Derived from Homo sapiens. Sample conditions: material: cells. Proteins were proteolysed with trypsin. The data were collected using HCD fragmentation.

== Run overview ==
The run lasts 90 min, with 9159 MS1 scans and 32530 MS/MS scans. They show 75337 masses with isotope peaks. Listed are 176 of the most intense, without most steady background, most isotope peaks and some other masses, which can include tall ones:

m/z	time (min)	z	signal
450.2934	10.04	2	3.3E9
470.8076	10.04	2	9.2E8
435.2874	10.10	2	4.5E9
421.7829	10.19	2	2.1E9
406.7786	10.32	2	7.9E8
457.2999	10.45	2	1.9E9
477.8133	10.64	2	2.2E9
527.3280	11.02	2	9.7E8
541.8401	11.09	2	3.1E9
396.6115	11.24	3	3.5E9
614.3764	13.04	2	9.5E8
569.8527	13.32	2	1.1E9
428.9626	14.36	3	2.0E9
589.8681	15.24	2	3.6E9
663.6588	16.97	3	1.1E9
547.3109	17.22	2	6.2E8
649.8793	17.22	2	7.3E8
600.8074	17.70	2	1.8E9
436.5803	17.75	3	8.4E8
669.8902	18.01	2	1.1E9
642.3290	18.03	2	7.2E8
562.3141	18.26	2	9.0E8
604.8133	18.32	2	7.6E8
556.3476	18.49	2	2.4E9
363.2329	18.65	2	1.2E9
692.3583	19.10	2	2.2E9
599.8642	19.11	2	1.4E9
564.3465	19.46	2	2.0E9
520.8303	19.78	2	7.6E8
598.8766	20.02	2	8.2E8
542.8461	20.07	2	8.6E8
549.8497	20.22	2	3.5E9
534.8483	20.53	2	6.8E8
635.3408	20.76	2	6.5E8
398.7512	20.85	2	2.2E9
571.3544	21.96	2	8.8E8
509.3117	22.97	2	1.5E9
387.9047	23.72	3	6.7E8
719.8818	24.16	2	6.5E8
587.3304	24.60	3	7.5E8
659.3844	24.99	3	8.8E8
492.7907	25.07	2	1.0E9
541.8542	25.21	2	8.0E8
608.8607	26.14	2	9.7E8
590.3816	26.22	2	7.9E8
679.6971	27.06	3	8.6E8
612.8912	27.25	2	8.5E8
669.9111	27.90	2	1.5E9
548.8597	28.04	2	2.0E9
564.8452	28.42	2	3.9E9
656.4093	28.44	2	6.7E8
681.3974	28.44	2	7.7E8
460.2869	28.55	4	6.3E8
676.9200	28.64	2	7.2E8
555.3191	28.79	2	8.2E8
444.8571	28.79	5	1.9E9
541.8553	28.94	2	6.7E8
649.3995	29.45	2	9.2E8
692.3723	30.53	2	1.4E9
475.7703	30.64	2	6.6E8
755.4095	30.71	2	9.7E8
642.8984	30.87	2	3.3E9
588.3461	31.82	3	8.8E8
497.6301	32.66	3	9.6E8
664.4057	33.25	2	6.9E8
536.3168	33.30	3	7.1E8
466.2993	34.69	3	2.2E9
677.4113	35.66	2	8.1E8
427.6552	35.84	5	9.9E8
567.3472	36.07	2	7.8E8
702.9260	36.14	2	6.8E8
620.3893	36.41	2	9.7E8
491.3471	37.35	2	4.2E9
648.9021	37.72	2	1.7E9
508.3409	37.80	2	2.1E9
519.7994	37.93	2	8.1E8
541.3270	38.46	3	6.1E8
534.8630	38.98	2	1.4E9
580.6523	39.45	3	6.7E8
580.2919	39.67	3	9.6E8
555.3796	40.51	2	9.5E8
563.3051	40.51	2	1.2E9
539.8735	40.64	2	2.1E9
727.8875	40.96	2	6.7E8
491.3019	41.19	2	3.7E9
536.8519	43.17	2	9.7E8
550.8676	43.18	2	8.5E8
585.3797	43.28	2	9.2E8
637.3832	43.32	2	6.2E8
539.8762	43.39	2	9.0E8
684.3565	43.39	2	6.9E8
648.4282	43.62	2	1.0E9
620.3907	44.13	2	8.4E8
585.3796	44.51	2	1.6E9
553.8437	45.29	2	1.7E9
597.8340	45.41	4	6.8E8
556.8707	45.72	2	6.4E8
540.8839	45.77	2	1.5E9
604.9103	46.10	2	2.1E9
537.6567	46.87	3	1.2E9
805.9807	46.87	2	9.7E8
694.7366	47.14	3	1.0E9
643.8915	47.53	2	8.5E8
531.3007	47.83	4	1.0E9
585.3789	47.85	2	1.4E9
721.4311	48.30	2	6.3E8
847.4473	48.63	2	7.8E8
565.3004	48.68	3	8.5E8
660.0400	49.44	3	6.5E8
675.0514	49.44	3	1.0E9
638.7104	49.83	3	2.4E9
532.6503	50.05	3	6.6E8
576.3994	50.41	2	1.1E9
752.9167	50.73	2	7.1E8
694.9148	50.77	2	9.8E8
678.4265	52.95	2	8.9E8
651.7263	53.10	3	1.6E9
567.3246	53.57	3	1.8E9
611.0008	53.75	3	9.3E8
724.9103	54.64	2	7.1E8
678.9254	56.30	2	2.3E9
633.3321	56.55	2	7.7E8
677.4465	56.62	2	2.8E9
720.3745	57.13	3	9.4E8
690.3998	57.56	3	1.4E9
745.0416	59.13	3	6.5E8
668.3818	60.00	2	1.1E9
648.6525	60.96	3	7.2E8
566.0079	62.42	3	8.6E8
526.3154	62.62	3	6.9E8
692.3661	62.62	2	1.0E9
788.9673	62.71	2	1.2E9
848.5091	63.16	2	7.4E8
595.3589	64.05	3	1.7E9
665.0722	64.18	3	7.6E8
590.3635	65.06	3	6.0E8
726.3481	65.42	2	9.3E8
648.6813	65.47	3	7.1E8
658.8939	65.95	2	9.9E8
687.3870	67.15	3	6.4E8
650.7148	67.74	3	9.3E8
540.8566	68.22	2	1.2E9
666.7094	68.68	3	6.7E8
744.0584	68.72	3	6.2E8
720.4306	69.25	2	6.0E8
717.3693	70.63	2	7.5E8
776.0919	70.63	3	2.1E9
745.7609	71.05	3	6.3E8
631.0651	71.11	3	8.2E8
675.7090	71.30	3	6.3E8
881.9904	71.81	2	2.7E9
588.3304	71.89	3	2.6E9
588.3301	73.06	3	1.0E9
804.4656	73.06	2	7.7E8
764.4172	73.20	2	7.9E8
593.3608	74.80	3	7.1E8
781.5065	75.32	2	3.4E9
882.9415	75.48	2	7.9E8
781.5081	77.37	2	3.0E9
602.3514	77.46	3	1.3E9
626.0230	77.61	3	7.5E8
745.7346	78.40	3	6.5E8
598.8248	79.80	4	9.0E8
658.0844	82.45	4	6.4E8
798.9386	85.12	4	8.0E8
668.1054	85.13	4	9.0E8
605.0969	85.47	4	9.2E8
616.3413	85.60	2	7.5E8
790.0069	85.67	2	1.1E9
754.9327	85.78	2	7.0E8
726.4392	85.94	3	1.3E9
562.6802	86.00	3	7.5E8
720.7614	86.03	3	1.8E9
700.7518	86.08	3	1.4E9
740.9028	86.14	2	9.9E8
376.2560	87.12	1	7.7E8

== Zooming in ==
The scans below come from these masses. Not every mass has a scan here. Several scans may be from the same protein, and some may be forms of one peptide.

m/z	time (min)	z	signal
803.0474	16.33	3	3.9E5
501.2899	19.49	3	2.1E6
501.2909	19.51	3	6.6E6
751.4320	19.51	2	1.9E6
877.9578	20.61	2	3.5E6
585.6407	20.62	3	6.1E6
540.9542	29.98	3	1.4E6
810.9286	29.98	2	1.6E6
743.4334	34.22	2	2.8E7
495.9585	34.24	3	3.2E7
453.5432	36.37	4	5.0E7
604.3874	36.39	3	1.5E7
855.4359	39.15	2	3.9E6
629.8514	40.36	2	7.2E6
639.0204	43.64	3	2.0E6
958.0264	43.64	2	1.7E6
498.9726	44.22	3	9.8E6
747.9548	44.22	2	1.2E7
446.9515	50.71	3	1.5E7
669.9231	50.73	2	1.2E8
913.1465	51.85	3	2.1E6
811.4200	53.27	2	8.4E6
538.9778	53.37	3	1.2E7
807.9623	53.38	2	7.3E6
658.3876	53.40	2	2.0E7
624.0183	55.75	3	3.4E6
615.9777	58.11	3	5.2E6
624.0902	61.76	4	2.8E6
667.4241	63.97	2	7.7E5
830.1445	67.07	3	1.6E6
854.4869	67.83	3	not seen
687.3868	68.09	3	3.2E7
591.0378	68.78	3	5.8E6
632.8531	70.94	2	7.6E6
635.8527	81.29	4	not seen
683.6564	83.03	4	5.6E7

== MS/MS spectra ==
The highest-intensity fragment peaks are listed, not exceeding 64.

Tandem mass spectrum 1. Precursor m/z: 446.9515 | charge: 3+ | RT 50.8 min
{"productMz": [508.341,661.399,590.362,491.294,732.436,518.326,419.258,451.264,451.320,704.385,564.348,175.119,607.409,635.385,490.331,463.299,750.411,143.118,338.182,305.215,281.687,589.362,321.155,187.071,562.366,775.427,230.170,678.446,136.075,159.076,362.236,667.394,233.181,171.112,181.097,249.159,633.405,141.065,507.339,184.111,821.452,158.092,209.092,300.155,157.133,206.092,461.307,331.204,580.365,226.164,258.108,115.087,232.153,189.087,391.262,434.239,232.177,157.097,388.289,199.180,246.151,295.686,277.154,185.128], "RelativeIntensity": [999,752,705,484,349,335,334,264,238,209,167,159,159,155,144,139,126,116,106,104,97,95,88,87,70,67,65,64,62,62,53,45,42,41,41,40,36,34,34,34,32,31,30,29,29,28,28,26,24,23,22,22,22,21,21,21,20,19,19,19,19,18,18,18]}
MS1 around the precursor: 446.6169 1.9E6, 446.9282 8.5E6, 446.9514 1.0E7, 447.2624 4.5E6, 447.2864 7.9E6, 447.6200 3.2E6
Possible identities:
* [TMTpro]-WVAAVGK[TMTpro] (0.99)
Source protein: Prostaglandin E synthase 2 (PTGES2, Q9H7Z7)
Fragment matches: 451.320 (y1); 226.164 (y1++); 508.341 (y2); 607.409 (y3); 678.446 (y4); 491.294 (b1); 590.362 (b2); 661.399 (b3); 732.436 (b4); 490.331 (y2-H2O); 463.299 (a1); 562.366 (a2); 633.405 (a3); 143.118 (internal-VA-CO); 157.097 (internal-VG); 171.112 (internal-VA); 305.215 (tag ion)

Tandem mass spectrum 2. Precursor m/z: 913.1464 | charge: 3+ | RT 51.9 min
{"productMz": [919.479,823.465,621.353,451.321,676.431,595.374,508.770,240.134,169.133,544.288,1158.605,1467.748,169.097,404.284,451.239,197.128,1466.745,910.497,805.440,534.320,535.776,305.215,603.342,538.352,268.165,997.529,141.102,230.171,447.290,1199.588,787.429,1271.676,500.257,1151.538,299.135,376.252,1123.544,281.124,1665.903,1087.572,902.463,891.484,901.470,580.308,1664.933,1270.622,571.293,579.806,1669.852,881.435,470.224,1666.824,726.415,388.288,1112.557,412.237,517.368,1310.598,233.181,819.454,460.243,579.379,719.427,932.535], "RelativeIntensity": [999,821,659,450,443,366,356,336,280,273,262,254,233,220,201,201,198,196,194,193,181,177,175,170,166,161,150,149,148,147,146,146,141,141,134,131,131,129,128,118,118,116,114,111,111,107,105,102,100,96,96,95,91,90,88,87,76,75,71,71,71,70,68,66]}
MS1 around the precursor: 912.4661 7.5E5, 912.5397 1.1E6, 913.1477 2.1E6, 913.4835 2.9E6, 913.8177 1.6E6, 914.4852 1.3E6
Possible identities:
* [TMTpro]-AASSPSNPAALPVASDSSPMGSK[TMTpro] (0.99)
Source protein: Retinoic acid-induced protein 1 (RAI1, Q7Z5J4)
Fragment matches: 451.321 (y1); 538.352 (y2); 595.374 (y3); 726.415 (y4); 823.465 (y5); 412.237 (y5++); 910.497 (y6); 997.529 (y7); 1112.557 (y8); 1199.588 (y9); 1270.622 (y10); 1466.745 (y12); 376.252 (b1); 447.290 (b2); 534.320 (b3); 621.353 (b4); 805.440 (b6); 919.479 (b7); 1087.572 (b9); 1158.605 (b10); 603.342 (b4-H2O); 787.429 (b6-H2O); 901.470 (b7-H2O); 891.484 (a7); 141.102 (internal-PA-CO); 169.097 (internal-PA); 169.133 (internal-PV-CO); 197.128 (internal-PV); 240.134 (internal-PAA); 268.165 (internal-PVA); 281.124 (internal-PSN-H2O); 299.135 (internal-PSN); 470.224 (internal-PVASD); 305.215 (tag ion); 1467.748 (y12 isotope)

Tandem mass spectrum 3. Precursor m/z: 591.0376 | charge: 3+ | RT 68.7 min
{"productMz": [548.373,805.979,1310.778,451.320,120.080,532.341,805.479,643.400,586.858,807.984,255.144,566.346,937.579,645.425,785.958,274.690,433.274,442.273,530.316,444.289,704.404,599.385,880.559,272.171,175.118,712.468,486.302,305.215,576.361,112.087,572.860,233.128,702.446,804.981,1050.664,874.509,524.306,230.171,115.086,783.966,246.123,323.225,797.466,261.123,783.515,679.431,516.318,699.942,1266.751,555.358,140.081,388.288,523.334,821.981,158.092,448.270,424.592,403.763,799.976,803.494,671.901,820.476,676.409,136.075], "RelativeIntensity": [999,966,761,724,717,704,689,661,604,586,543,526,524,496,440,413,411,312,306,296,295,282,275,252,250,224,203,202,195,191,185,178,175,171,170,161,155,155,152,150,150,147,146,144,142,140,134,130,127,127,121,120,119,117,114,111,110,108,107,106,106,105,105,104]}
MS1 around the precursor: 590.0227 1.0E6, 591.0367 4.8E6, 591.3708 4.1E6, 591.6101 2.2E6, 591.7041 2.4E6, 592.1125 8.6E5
Possible identities:
* [TMTpro]-RPYLGPALLLTPR (0.99)
Source protein: Retinoic acid-induced protein 1 (RAI1, Q7Z5J4)
Fragment matches: 175.118 (y1); 272.171 (y2); 486.302 (y4); 599.385 (y5); 712.468 (y6); 880.559 (y8); 937.579 (y9); 1050.664 (y10); 1310.778 (y12); 530.316 (b7++); 586.858 (b8++); 643.400 (b9++); 699.942 (b10++); 158.092 (y1-NH3); 255.144 (y2-NH3); 704.404 (b3-NH3); 874.509 (b5-NH3); 112.087 (imm R-NH3); 136.075 (imm Y); 305.215 (tag ion)

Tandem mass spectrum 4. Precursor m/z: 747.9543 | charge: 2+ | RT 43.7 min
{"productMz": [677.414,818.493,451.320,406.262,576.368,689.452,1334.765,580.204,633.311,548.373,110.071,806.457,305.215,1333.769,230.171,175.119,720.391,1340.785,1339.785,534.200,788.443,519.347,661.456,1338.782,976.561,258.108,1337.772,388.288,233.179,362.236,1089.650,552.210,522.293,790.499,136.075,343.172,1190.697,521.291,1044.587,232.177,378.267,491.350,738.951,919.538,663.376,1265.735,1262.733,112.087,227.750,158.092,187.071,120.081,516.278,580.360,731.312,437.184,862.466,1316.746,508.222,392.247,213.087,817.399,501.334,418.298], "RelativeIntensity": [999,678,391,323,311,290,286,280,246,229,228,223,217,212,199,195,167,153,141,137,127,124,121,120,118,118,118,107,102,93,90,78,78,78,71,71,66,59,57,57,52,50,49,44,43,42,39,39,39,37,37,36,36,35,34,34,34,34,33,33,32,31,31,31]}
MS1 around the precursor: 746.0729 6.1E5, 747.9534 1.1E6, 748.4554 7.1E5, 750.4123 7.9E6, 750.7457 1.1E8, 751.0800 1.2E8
Possible identities:
* [TMTpro]-TLGIEPEK[TMTpro] (0.99)
Source protein: THUMP domain-containing protein 1 (THUMPD1, Q9NXG2)
Fragment matches: 451.320 (y1); 580.360 (y2); 677.414 (y3); 806.457 (y4); 919.538 (y5); 976.561 (y6); 1089.650 (y7); 406.262 (b1); 519.347 (b2); 576.368 (b3); 689.452 (b4); 818.493 (b5); 1044.587 (b7); 788.443 (y4-H2O); 501.334 (b2-H2O); 378.267 (a1); 491.350 (a2); 548.373 (a3); 661.456 (a4); 790.499 (a5); 738.951 (precursor-H2O++); 305.215 (tag ion)

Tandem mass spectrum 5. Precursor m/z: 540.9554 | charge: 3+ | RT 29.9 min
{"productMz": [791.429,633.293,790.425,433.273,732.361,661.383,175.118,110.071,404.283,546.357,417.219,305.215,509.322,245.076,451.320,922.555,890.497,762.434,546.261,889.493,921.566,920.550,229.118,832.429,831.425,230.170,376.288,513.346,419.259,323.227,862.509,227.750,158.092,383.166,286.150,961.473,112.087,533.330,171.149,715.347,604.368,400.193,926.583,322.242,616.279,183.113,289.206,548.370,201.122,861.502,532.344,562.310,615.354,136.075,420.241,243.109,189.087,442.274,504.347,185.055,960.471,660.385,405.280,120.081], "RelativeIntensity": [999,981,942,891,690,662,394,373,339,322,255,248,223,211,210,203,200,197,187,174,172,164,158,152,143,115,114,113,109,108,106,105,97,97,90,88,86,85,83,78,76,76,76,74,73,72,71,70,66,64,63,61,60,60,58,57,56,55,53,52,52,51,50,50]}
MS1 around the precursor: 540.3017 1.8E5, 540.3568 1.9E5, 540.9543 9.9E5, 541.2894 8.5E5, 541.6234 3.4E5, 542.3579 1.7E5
Possible identities:
* [TMTpro]-QLDEVVSENQR (0.99)
Source protein: Cyclic AMP-dependent transcription factor ATF-6 alpha (ATF6, P18850)
Fragment matches: 175.118 (y1); 417.219 (y3); 546.261 (y4); 633.293 (y5); 732.361 (y6); 831.425 (y7); 960.471 (y8); 433.273 (b1); 546.357 (b2); 661.383 (b3); 790.425 (b4); 889.493 (b5); 158.092 (y1-NH3); 286.150 (y2-NH3); 400.193 (y3-NH3); 405.280 (a1); 762.434 (a4); 861.502 (a5); 201.122 (internal-LD-CO); 229.118 (internal-LD); 243.109 (internal-NQ); 245.076 (internal-DE); 112.087 (imm R-NH3); 305.215 (tag ion); 832.429 (y7 isotope)

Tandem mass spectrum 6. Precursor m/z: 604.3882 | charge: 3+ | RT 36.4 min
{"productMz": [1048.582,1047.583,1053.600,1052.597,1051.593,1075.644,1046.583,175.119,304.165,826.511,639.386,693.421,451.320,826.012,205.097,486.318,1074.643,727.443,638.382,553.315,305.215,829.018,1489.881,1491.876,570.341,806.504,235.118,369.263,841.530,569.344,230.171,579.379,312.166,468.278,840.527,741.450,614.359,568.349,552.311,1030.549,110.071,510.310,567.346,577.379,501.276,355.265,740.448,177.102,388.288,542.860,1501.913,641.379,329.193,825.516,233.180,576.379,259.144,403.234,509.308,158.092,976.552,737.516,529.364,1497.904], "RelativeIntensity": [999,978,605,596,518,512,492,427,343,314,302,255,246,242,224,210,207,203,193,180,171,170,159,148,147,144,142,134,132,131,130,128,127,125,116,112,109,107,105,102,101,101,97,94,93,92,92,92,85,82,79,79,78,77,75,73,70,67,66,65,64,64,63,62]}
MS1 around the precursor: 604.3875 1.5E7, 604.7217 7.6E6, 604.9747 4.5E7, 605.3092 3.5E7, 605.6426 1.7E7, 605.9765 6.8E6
Possible identities:
* [TMTpro]-K[TMTpro]PHIIIATPGR (0.99)
Source protein: Probable ATP-dependent RNA helicase DDX47 (DDX47, Q9H0S4)
Fragment matches: 175.119 (y1); 329.193 (y3); 501.276 (y5); 614.359 (y6); 727.443 (y7); 840.527 (y8); 1074.643 (y10); 737.516 (b1); 369.263 (b1++); 486.318 (b3++); 542.860 (b4++); 158.092 (y1-NH3); 312.166 (y3-NH3); 110.071 (imm H); 305.215 (tag ion)

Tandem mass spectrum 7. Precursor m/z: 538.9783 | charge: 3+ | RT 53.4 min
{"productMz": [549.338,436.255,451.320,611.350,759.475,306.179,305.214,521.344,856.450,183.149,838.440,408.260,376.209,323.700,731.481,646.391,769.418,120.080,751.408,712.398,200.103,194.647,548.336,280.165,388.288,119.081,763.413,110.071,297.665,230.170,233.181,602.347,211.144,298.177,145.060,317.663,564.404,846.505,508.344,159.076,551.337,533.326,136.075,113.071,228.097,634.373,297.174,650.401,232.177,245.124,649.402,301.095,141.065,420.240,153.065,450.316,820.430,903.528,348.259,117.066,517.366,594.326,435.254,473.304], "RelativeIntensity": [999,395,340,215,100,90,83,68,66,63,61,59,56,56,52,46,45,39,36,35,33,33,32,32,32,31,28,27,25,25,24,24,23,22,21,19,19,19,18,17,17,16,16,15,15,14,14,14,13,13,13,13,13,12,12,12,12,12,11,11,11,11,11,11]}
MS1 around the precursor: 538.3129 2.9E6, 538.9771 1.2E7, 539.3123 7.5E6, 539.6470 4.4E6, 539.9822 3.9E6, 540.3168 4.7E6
Possible identities:
* [TMTpro]-MLPISGTC[Carbamidomethyl]K[TMTpro] (0.99)
Source protein: THUMP domain-containing protein 1 (THUMPD1, Q9NXG2)
Fragment matches: 451.320 (y1); 611.350 (y2); 306.179 (y2++); 712.398 (y3); 769.418 (y4); 856.450 (y5); 436.255 (b1); 549.338 (b2); 646.391 (b3); 759.475 (b4); 846.505 (b5); 903.528 (b6); 594.326 (y2-NH3); 297.665 (y2-NH3++); 751.408 (y4-H2O); 376.209 (y4-H2O++); 838.440 (y5-H2O); 408.260 (a1); 521.344 (a2); 731.481 (a4); 117.066 (internal-SG-CO); 141.065 (internal-GT-H2O); 145.060 (internal-SG); 159.076 (internal-GT); 183.149 (internal-LP-CO); 211.144 (internal-LP); 280.165 (internal-PIS-H2O); 298.177 (internal-PIS); 305.214 (tag ion)

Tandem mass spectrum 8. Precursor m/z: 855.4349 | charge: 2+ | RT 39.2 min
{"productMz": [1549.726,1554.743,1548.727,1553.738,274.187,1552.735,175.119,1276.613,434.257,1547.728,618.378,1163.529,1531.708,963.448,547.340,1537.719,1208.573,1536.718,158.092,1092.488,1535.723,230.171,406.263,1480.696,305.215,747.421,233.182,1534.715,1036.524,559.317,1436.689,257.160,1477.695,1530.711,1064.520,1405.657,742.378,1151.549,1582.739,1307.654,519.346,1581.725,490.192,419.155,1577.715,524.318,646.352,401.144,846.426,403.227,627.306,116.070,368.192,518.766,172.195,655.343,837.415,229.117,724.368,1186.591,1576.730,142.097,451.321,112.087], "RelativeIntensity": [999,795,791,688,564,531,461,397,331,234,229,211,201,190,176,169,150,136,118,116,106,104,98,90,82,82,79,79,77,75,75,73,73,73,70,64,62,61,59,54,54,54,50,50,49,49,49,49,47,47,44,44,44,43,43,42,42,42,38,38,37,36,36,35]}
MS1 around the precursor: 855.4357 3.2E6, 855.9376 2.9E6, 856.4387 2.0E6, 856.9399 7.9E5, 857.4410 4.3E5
Possible identities:
* [TMTpro]-ELAED[Dehydrated]GYSGVEVR (0.85)
Source protein: Small ribosomal subunit protein uS3 (RPS3, P23396)
Fragment matches: 175.119 (y1); 274.187 (y2); 403.227 (y3); 559.317 (y5); 646.352 (y6); 963.448 (y9); 1092.488 (y10); 1163.529 (y11); 1276.613 (y12); 434.257 (b1); 547.340 (b2); 618.378 (b3); 747.421 (b4); 1064.520 (b7); 1151.549 (b8); 1208.573 (b9); 1307.654 (b10); 1436.689 (b11); 158.092 (y1-NH3); 257.160 (y2-NH3); 406.263 (a1); 519.346 (a2); 1036.524 (a7); 846.426 (precursor-H2O++); 112.087 (imm R-NH3); 305.215 (tag ion)

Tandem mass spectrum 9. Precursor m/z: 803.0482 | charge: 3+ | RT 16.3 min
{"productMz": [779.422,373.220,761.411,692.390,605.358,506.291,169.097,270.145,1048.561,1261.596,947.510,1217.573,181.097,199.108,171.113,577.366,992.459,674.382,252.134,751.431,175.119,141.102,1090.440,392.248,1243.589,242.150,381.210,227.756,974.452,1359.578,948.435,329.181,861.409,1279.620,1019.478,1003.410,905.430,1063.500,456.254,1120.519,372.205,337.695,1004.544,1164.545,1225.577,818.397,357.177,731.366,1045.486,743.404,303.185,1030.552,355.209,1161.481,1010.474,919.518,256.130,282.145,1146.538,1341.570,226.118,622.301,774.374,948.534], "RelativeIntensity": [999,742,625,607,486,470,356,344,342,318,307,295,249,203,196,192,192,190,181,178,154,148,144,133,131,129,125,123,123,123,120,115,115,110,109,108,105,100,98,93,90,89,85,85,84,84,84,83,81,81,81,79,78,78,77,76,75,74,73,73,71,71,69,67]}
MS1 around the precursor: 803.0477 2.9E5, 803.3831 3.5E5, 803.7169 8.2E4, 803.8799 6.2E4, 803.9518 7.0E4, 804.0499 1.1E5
Possible identities:
* [TMTpro]-SNVSSPATPTASSSSSTT[Phospho]PTR (0.80)
* [TMTpro]-SNVSSPATPTASSSS[Phospho]STTPTR (0.05)
* [TMTpro]-SNVSSPATPTASSSSS[Phospho]TTPTR (0.05)
These differ only in where the modification sits.
Source protein: TP53-binding protein 1 (TP53BP1, Q12888)
Fragment matches (first sequence): 175.119 (y1); 373.220 (y3); 1003.410 (y9); 1090.440 (y10); 1161.481 (y11); 1359.578 (y13); 392.248 (b1); 506.291 (b2); 605.358 (b3); 692.390 (b4); 779.422 (b5); 947.510 (b7); 1048.561 (b8); 355.209 (y3-H2O); 456.254 (y4-H3PO4); 731.366 (y7-H3PO4); 818.397 (y8-H3PO4); 905.430 (y9-H3PO4); 992.459 (y10-H3PO4); 1063.500 (y11-H3PO4); 1164.545 (y12-H3PO4); 1261.596 (y13-H3PO4); 1341.570 (y13-H2O); 674.382 (b4-H2O); 761.411 (b5-H2O); 1030.552 (b8-H2O); 577.366 (a3); 751.431 (a5); 919.518 (a7); 141.102 (internal-PA-CO); 169.097 (internal-PA); 171.113 (internal-TP-CO); 181.097 (internal-TP-H2O); 199.108 (internal-TP); 252.134 (internal-PAT-H2O); 256.130 (internal-SPA); 270.145 (internal-PAT); 357.177 (internal-SPAT)

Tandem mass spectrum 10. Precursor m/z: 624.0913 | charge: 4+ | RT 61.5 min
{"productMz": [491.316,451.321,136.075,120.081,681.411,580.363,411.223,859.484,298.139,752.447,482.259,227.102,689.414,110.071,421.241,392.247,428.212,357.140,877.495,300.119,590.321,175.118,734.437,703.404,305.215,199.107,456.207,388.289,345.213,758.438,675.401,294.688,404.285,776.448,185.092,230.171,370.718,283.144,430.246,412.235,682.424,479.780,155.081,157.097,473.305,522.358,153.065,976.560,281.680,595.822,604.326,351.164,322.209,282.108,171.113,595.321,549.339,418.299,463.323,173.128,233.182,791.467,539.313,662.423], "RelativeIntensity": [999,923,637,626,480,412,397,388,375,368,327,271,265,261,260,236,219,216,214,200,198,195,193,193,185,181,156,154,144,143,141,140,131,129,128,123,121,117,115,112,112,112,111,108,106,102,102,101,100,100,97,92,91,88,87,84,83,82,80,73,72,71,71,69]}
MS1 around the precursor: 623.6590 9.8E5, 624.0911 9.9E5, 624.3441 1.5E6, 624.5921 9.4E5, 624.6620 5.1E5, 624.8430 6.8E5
Possible identities:
* [TMTpro]-SVPTSTVFYPSDGVATEK[TMTpro] (0.99)
Source protein: Transketolase (TKT, P29401)
Fragment matches: 451.321 (y1); 580.363 (y2); 681.411 (y3); 752.447 (y4); 604.326 (y9++); 392.247 (b1); 491.316 (b2); 689.414 (b4); 776.448 (b5); 877.495 (b6); 976.560 (b7); 281.680 (y2-H2O++); 734.437 (y4-H2O); 595.321 (y9-H2O++); 473.305 (b2-H2O); 758.438 (b5-H2O); 859.484 (b6-H2O); 463.323 (a2); 157.097 (internal-GV); 171.113 (internal-VA); 185.092 (internal-PS); 199.107 (internal-PT); 282.108 (internal-PSD-H2O); 300.119 (internal-PSD); 357.140 (internal-PSDG); 456.207 (internal-PSDGV); 120.081 (imm F); 136.075 (imm Y); 305.215 (tag ion); 595.822 (y9-H2O++ isotope)

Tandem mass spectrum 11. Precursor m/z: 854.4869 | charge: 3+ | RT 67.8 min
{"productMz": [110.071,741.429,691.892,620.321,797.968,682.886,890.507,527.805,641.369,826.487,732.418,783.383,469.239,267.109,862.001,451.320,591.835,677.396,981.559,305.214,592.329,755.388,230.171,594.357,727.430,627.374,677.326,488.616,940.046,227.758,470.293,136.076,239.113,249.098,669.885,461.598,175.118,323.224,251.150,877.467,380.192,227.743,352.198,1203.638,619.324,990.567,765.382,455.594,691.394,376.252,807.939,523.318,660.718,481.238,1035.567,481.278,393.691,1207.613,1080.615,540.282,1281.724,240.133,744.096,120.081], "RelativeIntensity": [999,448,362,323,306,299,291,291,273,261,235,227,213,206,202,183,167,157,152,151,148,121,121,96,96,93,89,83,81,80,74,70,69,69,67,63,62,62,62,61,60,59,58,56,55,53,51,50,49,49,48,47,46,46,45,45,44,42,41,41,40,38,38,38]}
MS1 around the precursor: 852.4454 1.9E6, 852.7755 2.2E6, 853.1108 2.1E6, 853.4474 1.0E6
Possible identities:
* [TMTpro]-SK[TMTpro]DDQVTVIGAGVTLHEAL (0.99)
Source protein: Transketolase (TKT, P29401)
Fragment matches: 469.239 (y4); 1080.615 (y11); 470.293 (b3++); 527.805 (b4++); 591.835 (b5++); 1281.724 (b6); 641.369 (b6++); 691.892 (b7++); 741.429 (b8++); 797.968 (b9++); 826.487 (b10++); 862.001 (b11++); 890.507 (b12++); 940.046 (b13++); 990.567 (b14++); 682.886 (b7-H2O++); 732.418 (b8-H2O++); 981.559 (b14-H2O++); 239.113 (internal-HE-CO); 249.098 (internal-HE-H2O); 251.150 (internal-LH); 267.109 (internal-HE); 352.198 (internal-TLH); 380.192 (internal-LHE); 481.238 (internal-TLHE); 110.071 (imm H); 305.214 (tag ion)

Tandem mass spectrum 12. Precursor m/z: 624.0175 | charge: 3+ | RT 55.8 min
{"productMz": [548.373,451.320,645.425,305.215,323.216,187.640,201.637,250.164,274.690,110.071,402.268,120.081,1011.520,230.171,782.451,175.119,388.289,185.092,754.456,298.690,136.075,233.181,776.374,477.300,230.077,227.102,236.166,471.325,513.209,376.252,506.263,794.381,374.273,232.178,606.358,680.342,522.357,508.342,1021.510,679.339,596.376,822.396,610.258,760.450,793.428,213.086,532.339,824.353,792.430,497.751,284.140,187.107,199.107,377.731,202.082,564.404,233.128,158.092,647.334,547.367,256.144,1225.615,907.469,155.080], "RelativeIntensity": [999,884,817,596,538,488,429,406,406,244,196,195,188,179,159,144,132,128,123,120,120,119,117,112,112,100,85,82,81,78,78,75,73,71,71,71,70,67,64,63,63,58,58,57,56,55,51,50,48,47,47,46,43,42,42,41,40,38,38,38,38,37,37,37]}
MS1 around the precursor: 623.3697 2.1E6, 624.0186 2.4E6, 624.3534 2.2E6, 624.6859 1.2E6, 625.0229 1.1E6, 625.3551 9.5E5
Possible identities:
* [TMTpro]-PPPWNDVDPPK[TMTpro] (0.99)
Source protein: NADH dehydrogenase [ubiquinone] iron-sulfur protein 2, mitochondrial (NDUFS2, O75306)
Fragment matches: 451.320 (y1); 548.373 (y2); 274.690 (y2++); 645.425 (y3); 323.216 (y3++); 760.450 (y4); 402.268 (b1); 596.376 (b3); 782.451 (b4); 1011.520 (b6); 1225.615 (b8); 374.273 (a1); 471.325 (a2); 754.456 (a4); 185.092 (internal-DP-CO); 202.082 (internal-ND-CO); 213.086 (internal-DP); 230.077 (internal-ND); 256.144 (internal-PW-CO); 284.140 (internal-PW); 513.209 (internal-PWND); 610.258 (internal-PPWND); 305.215 (tag ion)

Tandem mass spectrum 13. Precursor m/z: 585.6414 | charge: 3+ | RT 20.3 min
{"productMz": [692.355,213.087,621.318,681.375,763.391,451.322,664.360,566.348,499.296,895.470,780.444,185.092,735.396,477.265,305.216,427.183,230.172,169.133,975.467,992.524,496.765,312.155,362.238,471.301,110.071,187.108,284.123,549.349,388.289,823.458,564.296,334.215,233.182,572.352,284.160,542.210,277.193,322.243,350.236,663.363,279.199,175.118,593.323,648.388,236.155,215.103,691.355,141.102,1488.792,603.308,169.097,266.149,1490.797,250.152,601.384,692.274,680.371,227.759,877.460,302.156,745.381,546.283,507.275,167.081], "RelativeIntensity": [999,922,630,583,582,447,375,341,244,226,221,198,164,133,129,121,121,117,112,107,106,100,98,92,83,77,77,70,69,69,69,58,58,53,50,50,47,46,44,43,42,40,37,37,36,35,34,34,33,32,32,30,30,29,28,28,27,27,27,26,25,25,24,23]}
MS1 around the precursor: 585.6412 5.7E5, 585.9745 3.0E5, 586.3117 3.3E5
Possible identities:
* [TMTpro]-GDSGAAPDVDDK[TMTpro] (0.99)
Source protein: TP53-binding protein 1 (TP53BP1, Q12888)
Fragment matches: 451.322 (y1); 566.348 (y2); 681.375 (y3); 780.444 (y4); 895.470 (y5); 992.524 (y6); 496.765 (y6++); 362.238 (b1); 477.265 (b2); 564.296 (b3); 621.318 (b4); 692.355 (b5); 763.391 (b6); 975.467 (b8); 663.363 (y3-H2O); 877.460 (y5-H2O); 546.283 (b3-H2O); 603.308 (b4-H2O); 745.381 (b6-H2O); 593.323 (a4); 664.360 (a5); 735.396 (a6); 141.102 (internal-AP-CO); 169.097 (internal-AP); 185.092 (internal-PD-CO); 187.108 (internal-DV-CO); 213.087 (internal-PD); 215.103 (internal-DV); 284.123 (internal-APD); 312.155 (internal-PDV); 427.183 (internal-PDVD); 542.210 (internal-PDVDD); 305.216 (tag ion)

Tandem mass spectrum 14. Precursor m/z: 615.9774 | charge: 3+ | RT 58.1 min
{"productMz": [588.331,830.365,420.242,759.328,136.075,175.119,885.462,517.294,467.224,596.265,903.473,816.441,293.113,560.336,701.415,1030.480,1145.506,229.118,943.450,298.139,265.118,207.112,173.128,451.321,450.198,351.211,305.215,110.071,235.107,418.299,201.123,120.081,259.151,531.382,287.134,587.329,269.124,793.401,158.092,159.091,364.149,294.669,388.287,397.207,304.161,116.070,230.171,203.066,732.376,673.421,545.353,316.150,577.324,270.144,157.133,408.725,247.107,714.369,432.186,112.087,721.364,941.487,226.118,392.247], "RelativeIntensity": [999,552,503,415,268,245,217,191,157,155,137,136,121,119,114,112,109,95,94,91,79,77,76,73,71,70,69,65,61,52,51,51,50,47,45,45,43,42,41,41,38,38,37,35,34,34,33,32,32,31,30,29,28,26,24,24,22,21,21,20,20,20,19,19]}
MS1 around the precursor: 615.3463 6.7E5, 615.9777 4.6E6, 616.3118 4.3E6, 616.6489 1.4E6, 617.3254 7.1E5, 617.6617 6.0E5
Possible identities:
* [TMTpro]-DPALDSLAYEYER (0.99)
Source protein: Tumor necrosis factor receptor type 1-associated DEATH domain protein (TRADD, Q15628)
Fragment matches: 175.119 (y1); 304.161 (y2); 467.224 (y3); 596.265 (y4); 759.328 (y5); 830.365 (y6); 943.450 (y7); 1030.480 (y8); 1145.506 (y9); 420.242 (b1); 517.294 (b2); 588.331 (b3); 701.415 (b4); 816.441 (b5); 903.473 (b6); 158.092 (y1-NH3); 287.134 (y2-NH3); 450.198 (y3-NH3); 885.462 (b6-H2O); 392.247 (a1); 560.336 (a3); 673.421 (a4); 173.128 (internal-SL-CO); 201.123 (internal-SL); 203.066 (internal-DS); 207.112 (internal-AY-CO); 229.118 (internal-LD); 235.107 (internal-AY); 265.118 (internal-YE-CO); 293.113 (internal-YE); 298.139 (internal-LDS-H2O); 316.150 (internal-LDS); 364.149 (internal-AYE); 397.207 (internal-PALD); 112.087 (imm R-NH3); 136.075 (imm Y); 305.215 (tag ion)

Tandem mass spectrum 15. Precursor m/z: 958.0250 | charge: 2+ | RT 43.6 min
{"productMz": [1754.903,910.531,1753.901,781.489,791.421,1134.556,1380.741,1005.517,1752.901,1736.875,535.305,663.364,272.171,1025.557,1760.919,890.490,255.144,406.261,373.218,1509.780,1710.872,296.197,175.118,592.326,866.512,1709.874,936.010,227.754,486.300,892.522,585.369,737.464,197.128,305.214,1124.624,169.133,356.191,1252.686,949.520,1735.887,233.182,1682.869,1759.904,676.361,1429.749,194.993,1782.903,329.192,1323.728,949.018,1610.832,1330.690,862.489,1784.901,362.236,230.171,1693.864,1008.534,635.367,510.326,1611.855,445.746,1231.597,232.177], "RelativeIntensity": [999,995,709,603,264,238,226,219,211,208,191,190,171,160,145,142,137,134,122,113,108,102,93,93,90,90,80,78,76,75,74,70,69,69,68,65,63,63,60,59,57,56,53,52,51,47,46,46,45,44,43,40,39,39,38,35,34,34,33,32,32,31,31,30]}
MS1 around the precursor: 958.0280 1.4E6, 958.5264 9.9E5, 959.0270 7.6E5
Possible identities:
* [TMTpro]-TEGAQVDEPVVITPR (0.99)
Source protein: Beta/gamma crystallin domain-containing protein 1 (CRYBG1, Q9Y4K1)
Fragment matches: 175.118 (y1); 272.171 (y2); 373.218 (y3); 486.300 (y4); 585.369 (y5); 781.489 (y7); 910.531 (y8); 1025.557 (y9); 1124.624 (y10); 1252.686 (y11); 1323.728 (y12); 1380.741 (y13); 1509.780 (y14); 406.261 (b1); 535.305 (b2); 592.326 (b3); 663.364 (b4); 791.421 (b5); 890.490 (b6); 1005.517 (b7); 1134.556 (b8); 1231.597 (b9); 1330.690 (b10); 1429.749 (b11); 255.144 (y2-NH3); 356.191 (y3-NH3); 892.522 (y8-H2O); 1008.534 (y9-NH3); 635.367 (a4); 862.489 (a6); 949.018 (precursor-H2O++); 949.520 (precursor-NH3++); 169.133 (internal-PV-CO); 197.128 (internal-PV); 296.197 (internal-PVV); 510.326 (internal-PVVIT); 305.214 (tag ion)

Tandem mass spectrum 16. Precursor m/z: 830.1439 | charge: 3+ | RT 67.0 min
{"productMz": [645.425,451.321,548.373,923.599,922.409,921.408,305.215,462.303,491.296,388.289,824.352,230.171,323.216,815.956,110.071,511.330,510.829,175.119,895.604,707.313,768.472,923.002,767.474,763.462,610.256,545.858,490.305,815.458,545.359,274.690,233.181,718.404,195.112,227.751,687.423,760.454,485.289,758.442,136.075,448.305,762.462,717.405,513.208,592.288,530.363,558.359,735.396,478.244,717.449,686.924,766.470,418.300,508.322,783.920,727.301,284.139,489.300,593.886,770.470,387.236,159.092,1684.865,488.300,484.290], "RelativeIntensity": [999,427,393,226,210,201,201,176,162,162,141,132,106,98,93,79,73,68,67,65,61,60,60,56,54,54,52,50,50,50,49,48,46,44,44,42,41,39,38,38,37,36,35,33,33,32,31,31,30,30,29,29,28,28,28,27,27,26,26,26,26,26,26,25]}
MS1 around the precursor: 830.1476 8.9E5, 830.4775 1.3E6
Compared with scan 12, the neutral mass is about 618.38 Da heavier. Recurring here: that scan's y1, y2, y2++, y3, y3++ and y4.
Possible identities:
* [TMTpro]-WK[TMTpro]PPPWNDVDPPK[TMTpro] (0.99)
Source protein: NADH dehydrogenase [ubiquinone] iron-sulfur protein 2, mitochondrial (NDUFS2, O75306)
Fragment matches: 451.321 (y1); 548.373 (y2); 274.690 (y2++); 645.425 (y3); 323.216 (y3++); 760.454 (y4); 491.296 (b1); 923.599 (b2); 462.303 (b2++); 510.829 (b3++); 815.458 (b8++); 530.363 (y2-H2O); 895.604 (a2); 195.112 (internal-PP); 284.139 (internal-PW); 478.244 (internal-PPPW); 513.208 (internal-PWND); 592.288 (internal-PPPWN); 707.313 (internal-PPPWND); 727.301 (internal-PWNDVD); 159.092 (imm W); 305.215 (tag ion); 511.330 (b3++ isotope); 815.956 (b8++ isotope)

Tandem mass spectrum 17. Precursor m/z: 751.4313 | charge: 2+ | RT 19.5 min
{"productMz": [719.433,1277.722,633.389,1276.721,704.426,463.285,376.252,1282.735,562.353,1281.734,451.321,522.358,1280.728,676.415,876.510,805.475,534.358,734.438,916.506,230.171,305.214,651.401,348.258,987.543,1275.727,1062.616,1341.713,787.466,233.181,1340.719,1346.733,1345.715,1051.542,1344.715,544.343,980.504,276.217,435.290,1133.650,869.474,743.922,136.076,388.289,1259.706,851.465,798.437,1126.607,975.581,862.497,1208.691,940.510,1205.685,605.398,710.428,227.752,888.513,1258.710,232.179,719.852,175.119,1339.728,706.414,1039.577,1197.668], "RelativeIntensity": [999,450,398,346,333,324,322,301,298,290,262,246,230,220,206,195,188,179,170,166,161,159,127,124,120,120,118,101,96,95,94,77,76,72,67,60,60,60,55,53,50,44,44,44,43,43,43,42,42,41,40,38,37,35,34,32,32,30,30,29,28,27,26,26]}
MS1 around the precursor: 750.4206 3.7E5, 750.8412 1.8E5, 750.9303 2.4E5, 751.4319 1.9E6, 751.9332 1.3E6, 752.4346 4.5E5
Possible identities:
* [TMTpro]-ASVAAM[Oxidation]EAK[TMTpro] (0.99)
Source protein: TP53-binding protein 1 (TP53BP1, Q12888)
Fragment matches: 451.321 (y1); 522.358 (y2); 651.401 (y3); 798.437 (y4); 869.474 (y5); 940.510 (y6); 1039.577 (y7); 1126.607 (y8); 376.252 (b1); 463.285 (b2); 562.353 (b3); 633.389 (b4); 704.426 (b5); 851.465 (b6); 980.504 (b7); 1051.542 (b8); 734.438 (y4-CH4SO); 805.475 (y5-CH4SO); 876.510 (y6-CH4SO); 975.581 (y7-CH4SO); 1062.616 (y8-CH4SO); 544.343 (b3-H2O); 787.466 (b6-CH4SO); 916.506 (b7-CH4SO); 987.543 (b8-CH4SO); 348.258 (a1); 435.290 (a2); 534.358 (a3); 605.398 (a4); 719.433 (precursor-CH4SO++); 305.214 (tag ion)

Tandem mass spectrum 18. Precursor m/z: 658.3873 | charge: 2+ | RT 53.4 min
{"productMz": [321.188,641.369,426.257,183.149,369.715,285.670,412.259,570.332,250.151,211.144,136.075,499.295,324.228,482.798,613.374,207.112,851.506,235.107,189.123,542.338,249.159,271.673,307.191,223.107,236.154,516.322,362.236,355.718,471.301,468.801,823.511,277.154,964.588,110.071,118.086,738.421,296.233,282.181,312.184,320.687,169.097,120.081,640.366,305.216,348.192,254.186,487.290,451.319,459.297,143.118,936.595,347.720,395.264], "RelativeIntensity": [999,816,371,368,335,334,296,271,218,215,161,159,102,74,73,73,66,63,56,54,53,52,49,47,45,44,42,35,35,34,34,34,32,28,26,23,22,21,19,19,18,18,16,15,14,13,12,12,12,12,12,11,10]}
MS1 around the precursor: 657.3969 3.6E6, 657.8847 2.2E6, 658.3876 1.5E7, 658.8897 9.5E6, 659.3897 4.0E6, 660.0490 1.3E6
Possible identities:
* [TMTpro]-GHAAPILYAV (0.99)
Source protein: Transketolase (TKT, P29401)
Fragment matches: 118.086 (y1); 189.123 (y2); 362.236 (b1); 499.295 (b2); 570.332 (b3); 641.369 (b4); 738.421 (b5); 369.715 (b5++); 851.506 (b6); 426.257 (b6++); 964.588 (b7); 482.798 (b7++); 471.301 (a2); 542.338 (a3); 613.374 (a4); 823.511 (a6); 936.595 (a7); 169.097 (internal-AP); 183.149 (internal-PI-CO); 207.112 (internal-YA-CO); 211.144 (internal-PI); 235.107 (internal-YA); 249.159 (internal-LY-CO); 277.154 (internal-LY); 282.181 (internal-API); 324.228 (internal-PIL); 348.192 (internal-LYA); 395.264 (internal-APIL); 487.290 (internal-PILY); 110.071 (imm H); 136.075 (imm Y); 305.216 (tag ion)

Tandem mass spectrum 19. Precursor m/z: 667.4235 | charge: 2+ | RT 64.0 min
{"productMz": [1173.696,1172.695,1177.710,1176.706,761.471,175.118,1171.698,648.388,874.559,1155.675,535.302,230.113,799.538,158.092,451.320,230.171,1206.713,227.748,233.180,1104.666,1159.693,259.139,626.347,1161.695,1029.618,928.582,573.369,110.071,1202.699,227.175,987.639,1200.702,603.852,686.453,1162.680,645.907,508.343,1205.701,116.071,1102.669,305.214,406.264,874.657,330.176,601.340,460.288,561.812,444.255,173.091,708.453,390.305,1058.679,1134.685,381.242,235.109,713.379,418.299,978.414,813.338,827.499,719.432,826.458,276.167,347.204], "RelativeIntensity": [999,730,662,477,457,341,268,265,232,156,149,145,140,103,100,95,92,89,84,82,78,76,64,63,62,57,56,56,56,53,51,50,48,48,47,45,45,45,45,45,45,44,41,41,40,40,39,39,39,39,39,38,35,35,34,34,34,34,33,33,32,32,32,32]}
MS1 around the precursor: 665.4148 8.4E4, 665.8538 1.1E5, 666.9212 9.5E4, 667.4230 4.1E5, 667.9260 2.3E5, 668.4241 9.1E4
Possible identities:
* [TMTpro]-TEIIILATR (0.99)
Source protein: Small ribosomal subunit protein uS3 (RPS3, P23396)
Fragment matches: 175.118 (y1); 276.167 (y2); 347.204 (y3); 460.288 (y4); 573.369 (y5); 686.453 (y6); 799.538 (y7); 928.582 (y8); 406.264 (b1); 535.302 (b2); 648.388 (b3); 761.471 (b4); 874.559 (b5); 987.639 (b6); 1058.679 (b7); 158.092 (y1-NH3); 259.139 (y2-NH3); 330.176 (y3-NH3); 305.214 (tag ion)

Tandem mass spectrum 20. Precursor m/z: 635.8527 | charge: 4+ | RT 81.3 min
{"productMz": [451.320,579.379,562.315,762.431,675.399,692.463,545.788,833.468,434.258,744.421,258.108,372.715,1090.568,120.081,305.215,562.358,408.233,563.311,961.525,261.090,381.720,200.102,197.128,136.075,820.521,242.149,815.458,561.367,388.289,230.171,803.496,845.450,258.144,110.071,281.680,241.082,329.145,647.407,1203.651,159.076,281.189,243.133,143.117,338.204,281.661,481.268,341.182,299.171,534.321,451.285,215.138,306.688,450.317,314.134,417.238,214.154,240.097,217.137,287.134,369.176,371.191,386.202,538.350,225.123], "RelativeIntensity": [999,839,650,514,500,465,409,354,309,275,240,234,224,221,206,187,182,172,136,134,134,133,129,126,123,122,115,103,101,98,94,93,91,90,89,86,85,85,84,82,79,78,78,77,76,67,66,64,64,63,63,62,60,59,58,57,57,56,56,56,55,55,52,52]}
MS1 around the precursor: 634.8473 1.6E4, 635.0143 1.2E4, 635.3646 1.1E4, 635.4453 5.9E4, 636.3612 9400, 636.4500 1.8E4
Possible identities:
* [TMTpro]-EQLSAQELMESGLQIQK[TMTpro] (0.99)
Source protein: TP53-binding protein 1 (TP53BP1, Q12888)
Fragment matches: 451.320 (y1); 579.379 (y2); 692.463 (y3); 820.521 (y4); 434.258 (b1); 562.315 (b2); 675.399 (b3); 762.431 (b4); 833.468 (b5); 961.525 (b6); 1090.568 (b7); 1203.651 (b8); 561.367 (y2-H2O); 281.680 (y2-NH3++); 803.496 (y4-NH3); 744.421 (b4-H2O); 815.458 (b5-H2O); 534.321 (a2); 647.407 (a3); 159.076 (internal-SA); 200.102 (internal-AQ); 214.154 (internal-QL-CO); 215.138 (internal-EL-CO); 225.123 (internal-EL-H2O); 240.097 (internal-QE-H2O); 242.149 (internal-QL); 243.133 (internal-EL); 258.108 (internal-QE); 258.144 (internal-SGL); 261.090 (internal-ME); 287.134 (internal-SAQ); 299.171 (internal-GLQ); 329.145 (internal-AQE); 371.191 (internal-QEL); 386.202 (internal-SGLQ); 305.215 (tag ion)

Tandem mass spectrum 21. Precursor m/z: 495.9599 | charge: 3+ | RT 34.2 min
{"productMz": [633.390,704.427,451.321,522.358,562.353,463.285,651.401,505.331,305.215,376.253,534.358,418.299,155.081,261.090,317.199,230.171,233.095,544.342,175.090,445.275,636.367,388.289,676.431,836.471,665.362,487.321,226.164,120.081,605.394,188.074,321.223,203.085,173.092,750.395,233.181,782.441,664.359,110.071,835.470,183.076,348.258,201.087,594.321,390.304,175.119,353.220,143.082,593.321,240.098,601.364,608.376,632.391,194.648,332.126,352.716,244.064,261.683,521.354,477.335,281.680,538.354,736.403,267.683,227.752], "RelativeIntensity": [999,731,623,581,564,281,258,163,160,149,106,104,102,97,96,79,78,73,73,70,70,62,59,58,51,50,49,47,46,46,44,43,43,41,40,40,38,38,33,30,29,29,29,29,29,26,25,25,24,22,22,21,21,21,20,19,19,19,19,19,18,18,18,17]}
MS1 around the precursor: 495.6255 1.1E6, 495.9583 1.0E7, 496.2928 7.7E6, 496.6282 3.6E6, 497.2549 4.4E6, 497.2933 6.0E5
Relative to scan 17, this peptide measures about 15.99 Da lighter. The peaks in common include that scan's b1, b2, b3, b4, b5, y1, y2 and y3. Shifted by that mass: scan 17's b6 to 835.470, y4 to 782.441.
Possible identities:
* [TMTpro]-ASVAAMEAK[TMTpro] (0.99)
Source protein: TP53-binding protein 1 (TP53BP1, Q12888)
Fragment matches: 451.321 (y1); 226.164 (y1++); 522.358 (y2); 261.683 (y2++); 651.401 (y3); 782.441 (y4); 376.253 (b1); 463.285 (b2); 562.353 (b3); 633.390 (b4); 704.427 (b5); 835.470 (b6); 505.331 (y2-NH3); 317.199 (y3-H2O++); 445.275 (b2-H2O); 544.342 (b3-H2O); 348.258 (a1); 534.358 (a3); 605.394 (a4); 676.431 (a5); 143.082 (internal-AA); 173.092 (internal-EA-CO); 175.090 (internal-AM-CO); 183.076 (internal-EA-H2O); 201.087 (internal-EA); 203.085 (internal-AM); 233.095 (internal-ME-CO); 261.090 (internal-ME); 332.126 (internal-AME); 305.215 (tag ion)

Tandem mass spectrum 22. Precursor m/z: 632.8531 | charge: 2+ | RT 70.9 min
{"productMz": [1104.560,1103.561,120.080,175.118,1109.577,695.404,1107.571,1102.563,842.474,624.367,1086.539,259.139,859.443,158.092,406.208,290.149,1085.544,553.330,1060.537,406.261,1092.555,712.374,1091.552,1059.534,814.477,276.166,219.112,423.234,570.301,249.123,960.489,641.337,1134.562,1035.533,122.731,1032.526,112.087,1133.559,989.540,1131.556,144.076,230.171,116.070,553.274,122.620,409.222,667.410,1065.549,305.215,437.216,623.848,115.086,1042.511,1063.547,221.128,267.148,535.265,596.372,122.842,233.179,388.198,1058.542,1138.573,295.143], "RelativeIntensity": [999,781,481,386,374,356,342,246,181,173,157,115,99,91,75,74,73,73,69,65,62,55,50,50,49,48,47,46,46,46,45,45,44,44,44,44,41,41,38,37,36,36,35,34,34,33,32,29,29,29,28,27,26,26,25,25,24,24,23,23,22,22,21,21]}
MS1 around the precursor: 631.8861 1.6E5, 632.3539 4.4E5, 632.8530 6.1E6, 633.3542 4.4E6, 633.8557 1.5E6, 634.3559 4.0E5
Possible identities:
* [TMTpro]-TFAAFFTR (0.99)
Source protein: Transketolase (TKT, P29401)
Fragment matches: 175.118 (y1); 276.166 (y2); 423.234 (y3); 570.301 (y4); 641.337 (y5); 712.374 (y6); 859.443 (y7); 406.261 (b1); 553.330 (b2); 624.367 (b3); 695.404 (b4); 842.474 (b5); 989.540 (b6); 158.092 (y1-NH3); 259.139 (y2-NH3); 406.208 (y3-NH3); 553.274 (y4-NH3); 596.372 (a3); 667.410 (a4); 814.477 (a5); 623.848 (precursor-H2O++); 290.149 (internal-FAA); 437.216 (internal-FAAF); 112.087 (imm R-NH3); 120.080 (imm F); 305.215 (tag ion)

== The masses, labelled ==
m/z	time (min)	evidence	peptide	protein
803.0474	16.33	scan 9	[TMTpro]-SNVSSPATPTASSSSSTT[Phospho]PTR (site uncertain)	TP53BP1
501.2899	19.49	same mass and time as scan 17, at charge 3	[TMTpro]-ASVAAM[Oxidation]EAK[TMTpro]	TP53BP1
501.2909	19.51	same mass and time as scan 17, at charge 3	[TMTpro]-ASVAAM[Oxidation]EAK[TMTpro]	TP53BP1
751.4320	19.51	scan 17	[TMTpro]-ASVAAM[Oxidation]EAK[TMTpro]	TP53BP1
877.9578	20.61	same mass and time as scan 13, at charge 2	[TMTpro]-GDSGAAPDVDDK[TMTpro]	TP53BP1
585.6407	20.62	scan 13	[TMTpro]-GDSGAAPDVDDK[TMTpro]	TP53BP1
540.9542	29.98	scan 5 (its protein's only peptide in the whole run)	[TMTpro]-QLDEVVSENQR	ATF6 (rests on one peptide)
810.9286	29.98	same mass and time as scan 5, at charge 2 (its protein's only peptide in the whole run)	[TMTpro]-QLDEVVSENQR	ATF6 (rests on one peptide)
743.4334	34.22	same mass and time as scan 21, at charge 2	[TMTpro]-ASVAAMEAK[TMTpro]	TP53BP1
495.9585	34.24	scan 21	[TMTpro]-ASVAAMEAK[TMTpro]	TP53BP1
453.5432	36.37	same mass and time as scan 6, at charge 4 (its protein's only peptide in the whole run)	[TMTpro]-K[TMTpro]PHIIIATPGR	DDX47 (rests on one peptide)
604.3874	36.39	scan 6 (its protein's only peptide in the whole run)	[TMTpro]-K[TMTpro]PHIIIATPGR	DDX47 (rests on one peptide)
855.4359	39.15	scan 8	[TMTpro]-ELAED[Dehydrated]GYSGVEVR	RPS3
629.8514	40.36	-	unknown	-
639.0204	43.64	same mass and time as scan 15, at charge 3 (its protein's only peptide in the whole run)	[TMTpro]-TEGAQVDEPVVITPR	CRYBG1 (rests on one peptide)
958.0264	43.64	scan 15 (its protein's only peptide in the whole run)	[TMTpro]-TEGAQVDEPVVITPR	CRYBG1 (rests on one peptide)
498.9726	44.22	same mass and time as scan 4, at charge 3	[TMTpro]-TLGIEPEK[TMTpro]	THUMPD1
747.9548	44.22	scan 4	[TMTpro]-TLGIEPEK[TMTpro]	THUMPD1
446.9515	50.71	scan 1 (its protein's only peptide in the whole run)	[TMTpro]-WVAAVGK[TMTpro]	PTGES2 (rests on one peptide)
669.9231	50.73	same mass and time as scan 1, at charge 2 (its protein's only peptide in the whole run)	[TMTpro]-WVAAVGK[TMTpro]	PTGES2 (rests on one peptide)
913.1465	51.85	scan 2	[TMTpro]-AASSPSNPAALPVASDSSPMGSK[TMTpro]	RAI1
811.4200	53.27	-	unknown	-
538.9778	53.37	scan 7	[TMTpro]-MLPISGTC[Carbamidomethyl]K[TMTpro]	THUMPD1
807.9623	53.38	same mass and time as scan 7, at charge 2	[TMTpro]-MLPISGTC[Carbamidomethyl]K[TMTpro]	THUMPD1
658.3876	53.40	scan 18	[TMTpro]-GHAAPILYAV	TKT
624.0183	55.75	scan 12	[TMTpro]-PPPWNDVDPPK[TMTpro]	NDUFS2
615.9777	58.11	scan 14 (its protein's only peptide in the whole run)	[TMTpro]-DPALDSLAYEYER	TRADD (rests on one peptide)
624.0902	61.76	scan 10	[TMTpro]-SVPTSTVFYPSDGVATEK[TMTpro]	TKT
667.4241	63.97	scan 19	[TMTpro]-TEIIILATR	RPS3
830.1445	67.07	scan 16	[TMTpro]-WK[TMTpro]PPPWNDVDPPK[TMTpro]	NDUFS2
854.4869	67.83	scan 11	[TMTpro]-SK[TMTpro]DDQVTVIGAGVTLHEAL	TKT
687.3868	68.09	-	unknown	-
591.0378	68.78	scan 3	[TMTpro]-RPYLGPALLLTPR	RAI1
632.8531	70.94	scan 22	[TMTpro]-TFAAFFTR	TKT
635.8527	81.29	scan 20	[TMTpro]-EQLSAQELMESGLQIQK[TMTpro]	TP53BP1
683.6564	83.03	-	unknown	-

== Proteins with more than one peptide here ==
- Scans 2 and 3: 2 peptides of Retinoic acid-induced protein 1 (RAI1, Q7Z5J4). These scans cover residues 1105-1127 and 1466-1478 of its 1906 residues.
- Scans 4 and 7: 2 peptides of THUMP domain-containing protein 1 (THUMPD1, Q9NXG2). These scans cover residues 132-139 and 162-170 of its 353 residues.
- Scans 8 and 19: 2 peptides of Small ribosomal subunit protein uS3 (RPS3, P23396). These scans cover residues 28-40 and 46-54 of its 243 residues.
- Scans 9, 13, 17, 20 and 21: 4 peptides of TP53-binding protein 1 (TP53BP1, Q12888). These scans cover residues 268-293, 973-984 and 1631-1651 of its 1972 residues.
- Scans 10, 11, 18 and 22: 4 peptides of Transketolase (TKT, P29401). These scans cover residues 76-85, 388-395, 439-456 and 498-516 of its 623 residues.
- Scans 12 and 16: 2 peptides of NADH dehydrogenase [ubiquinone] iron-sulfur protein 2, mitochondrial (NDUFS2, O75306). These scans cover residues 61-73 of its 463 residues.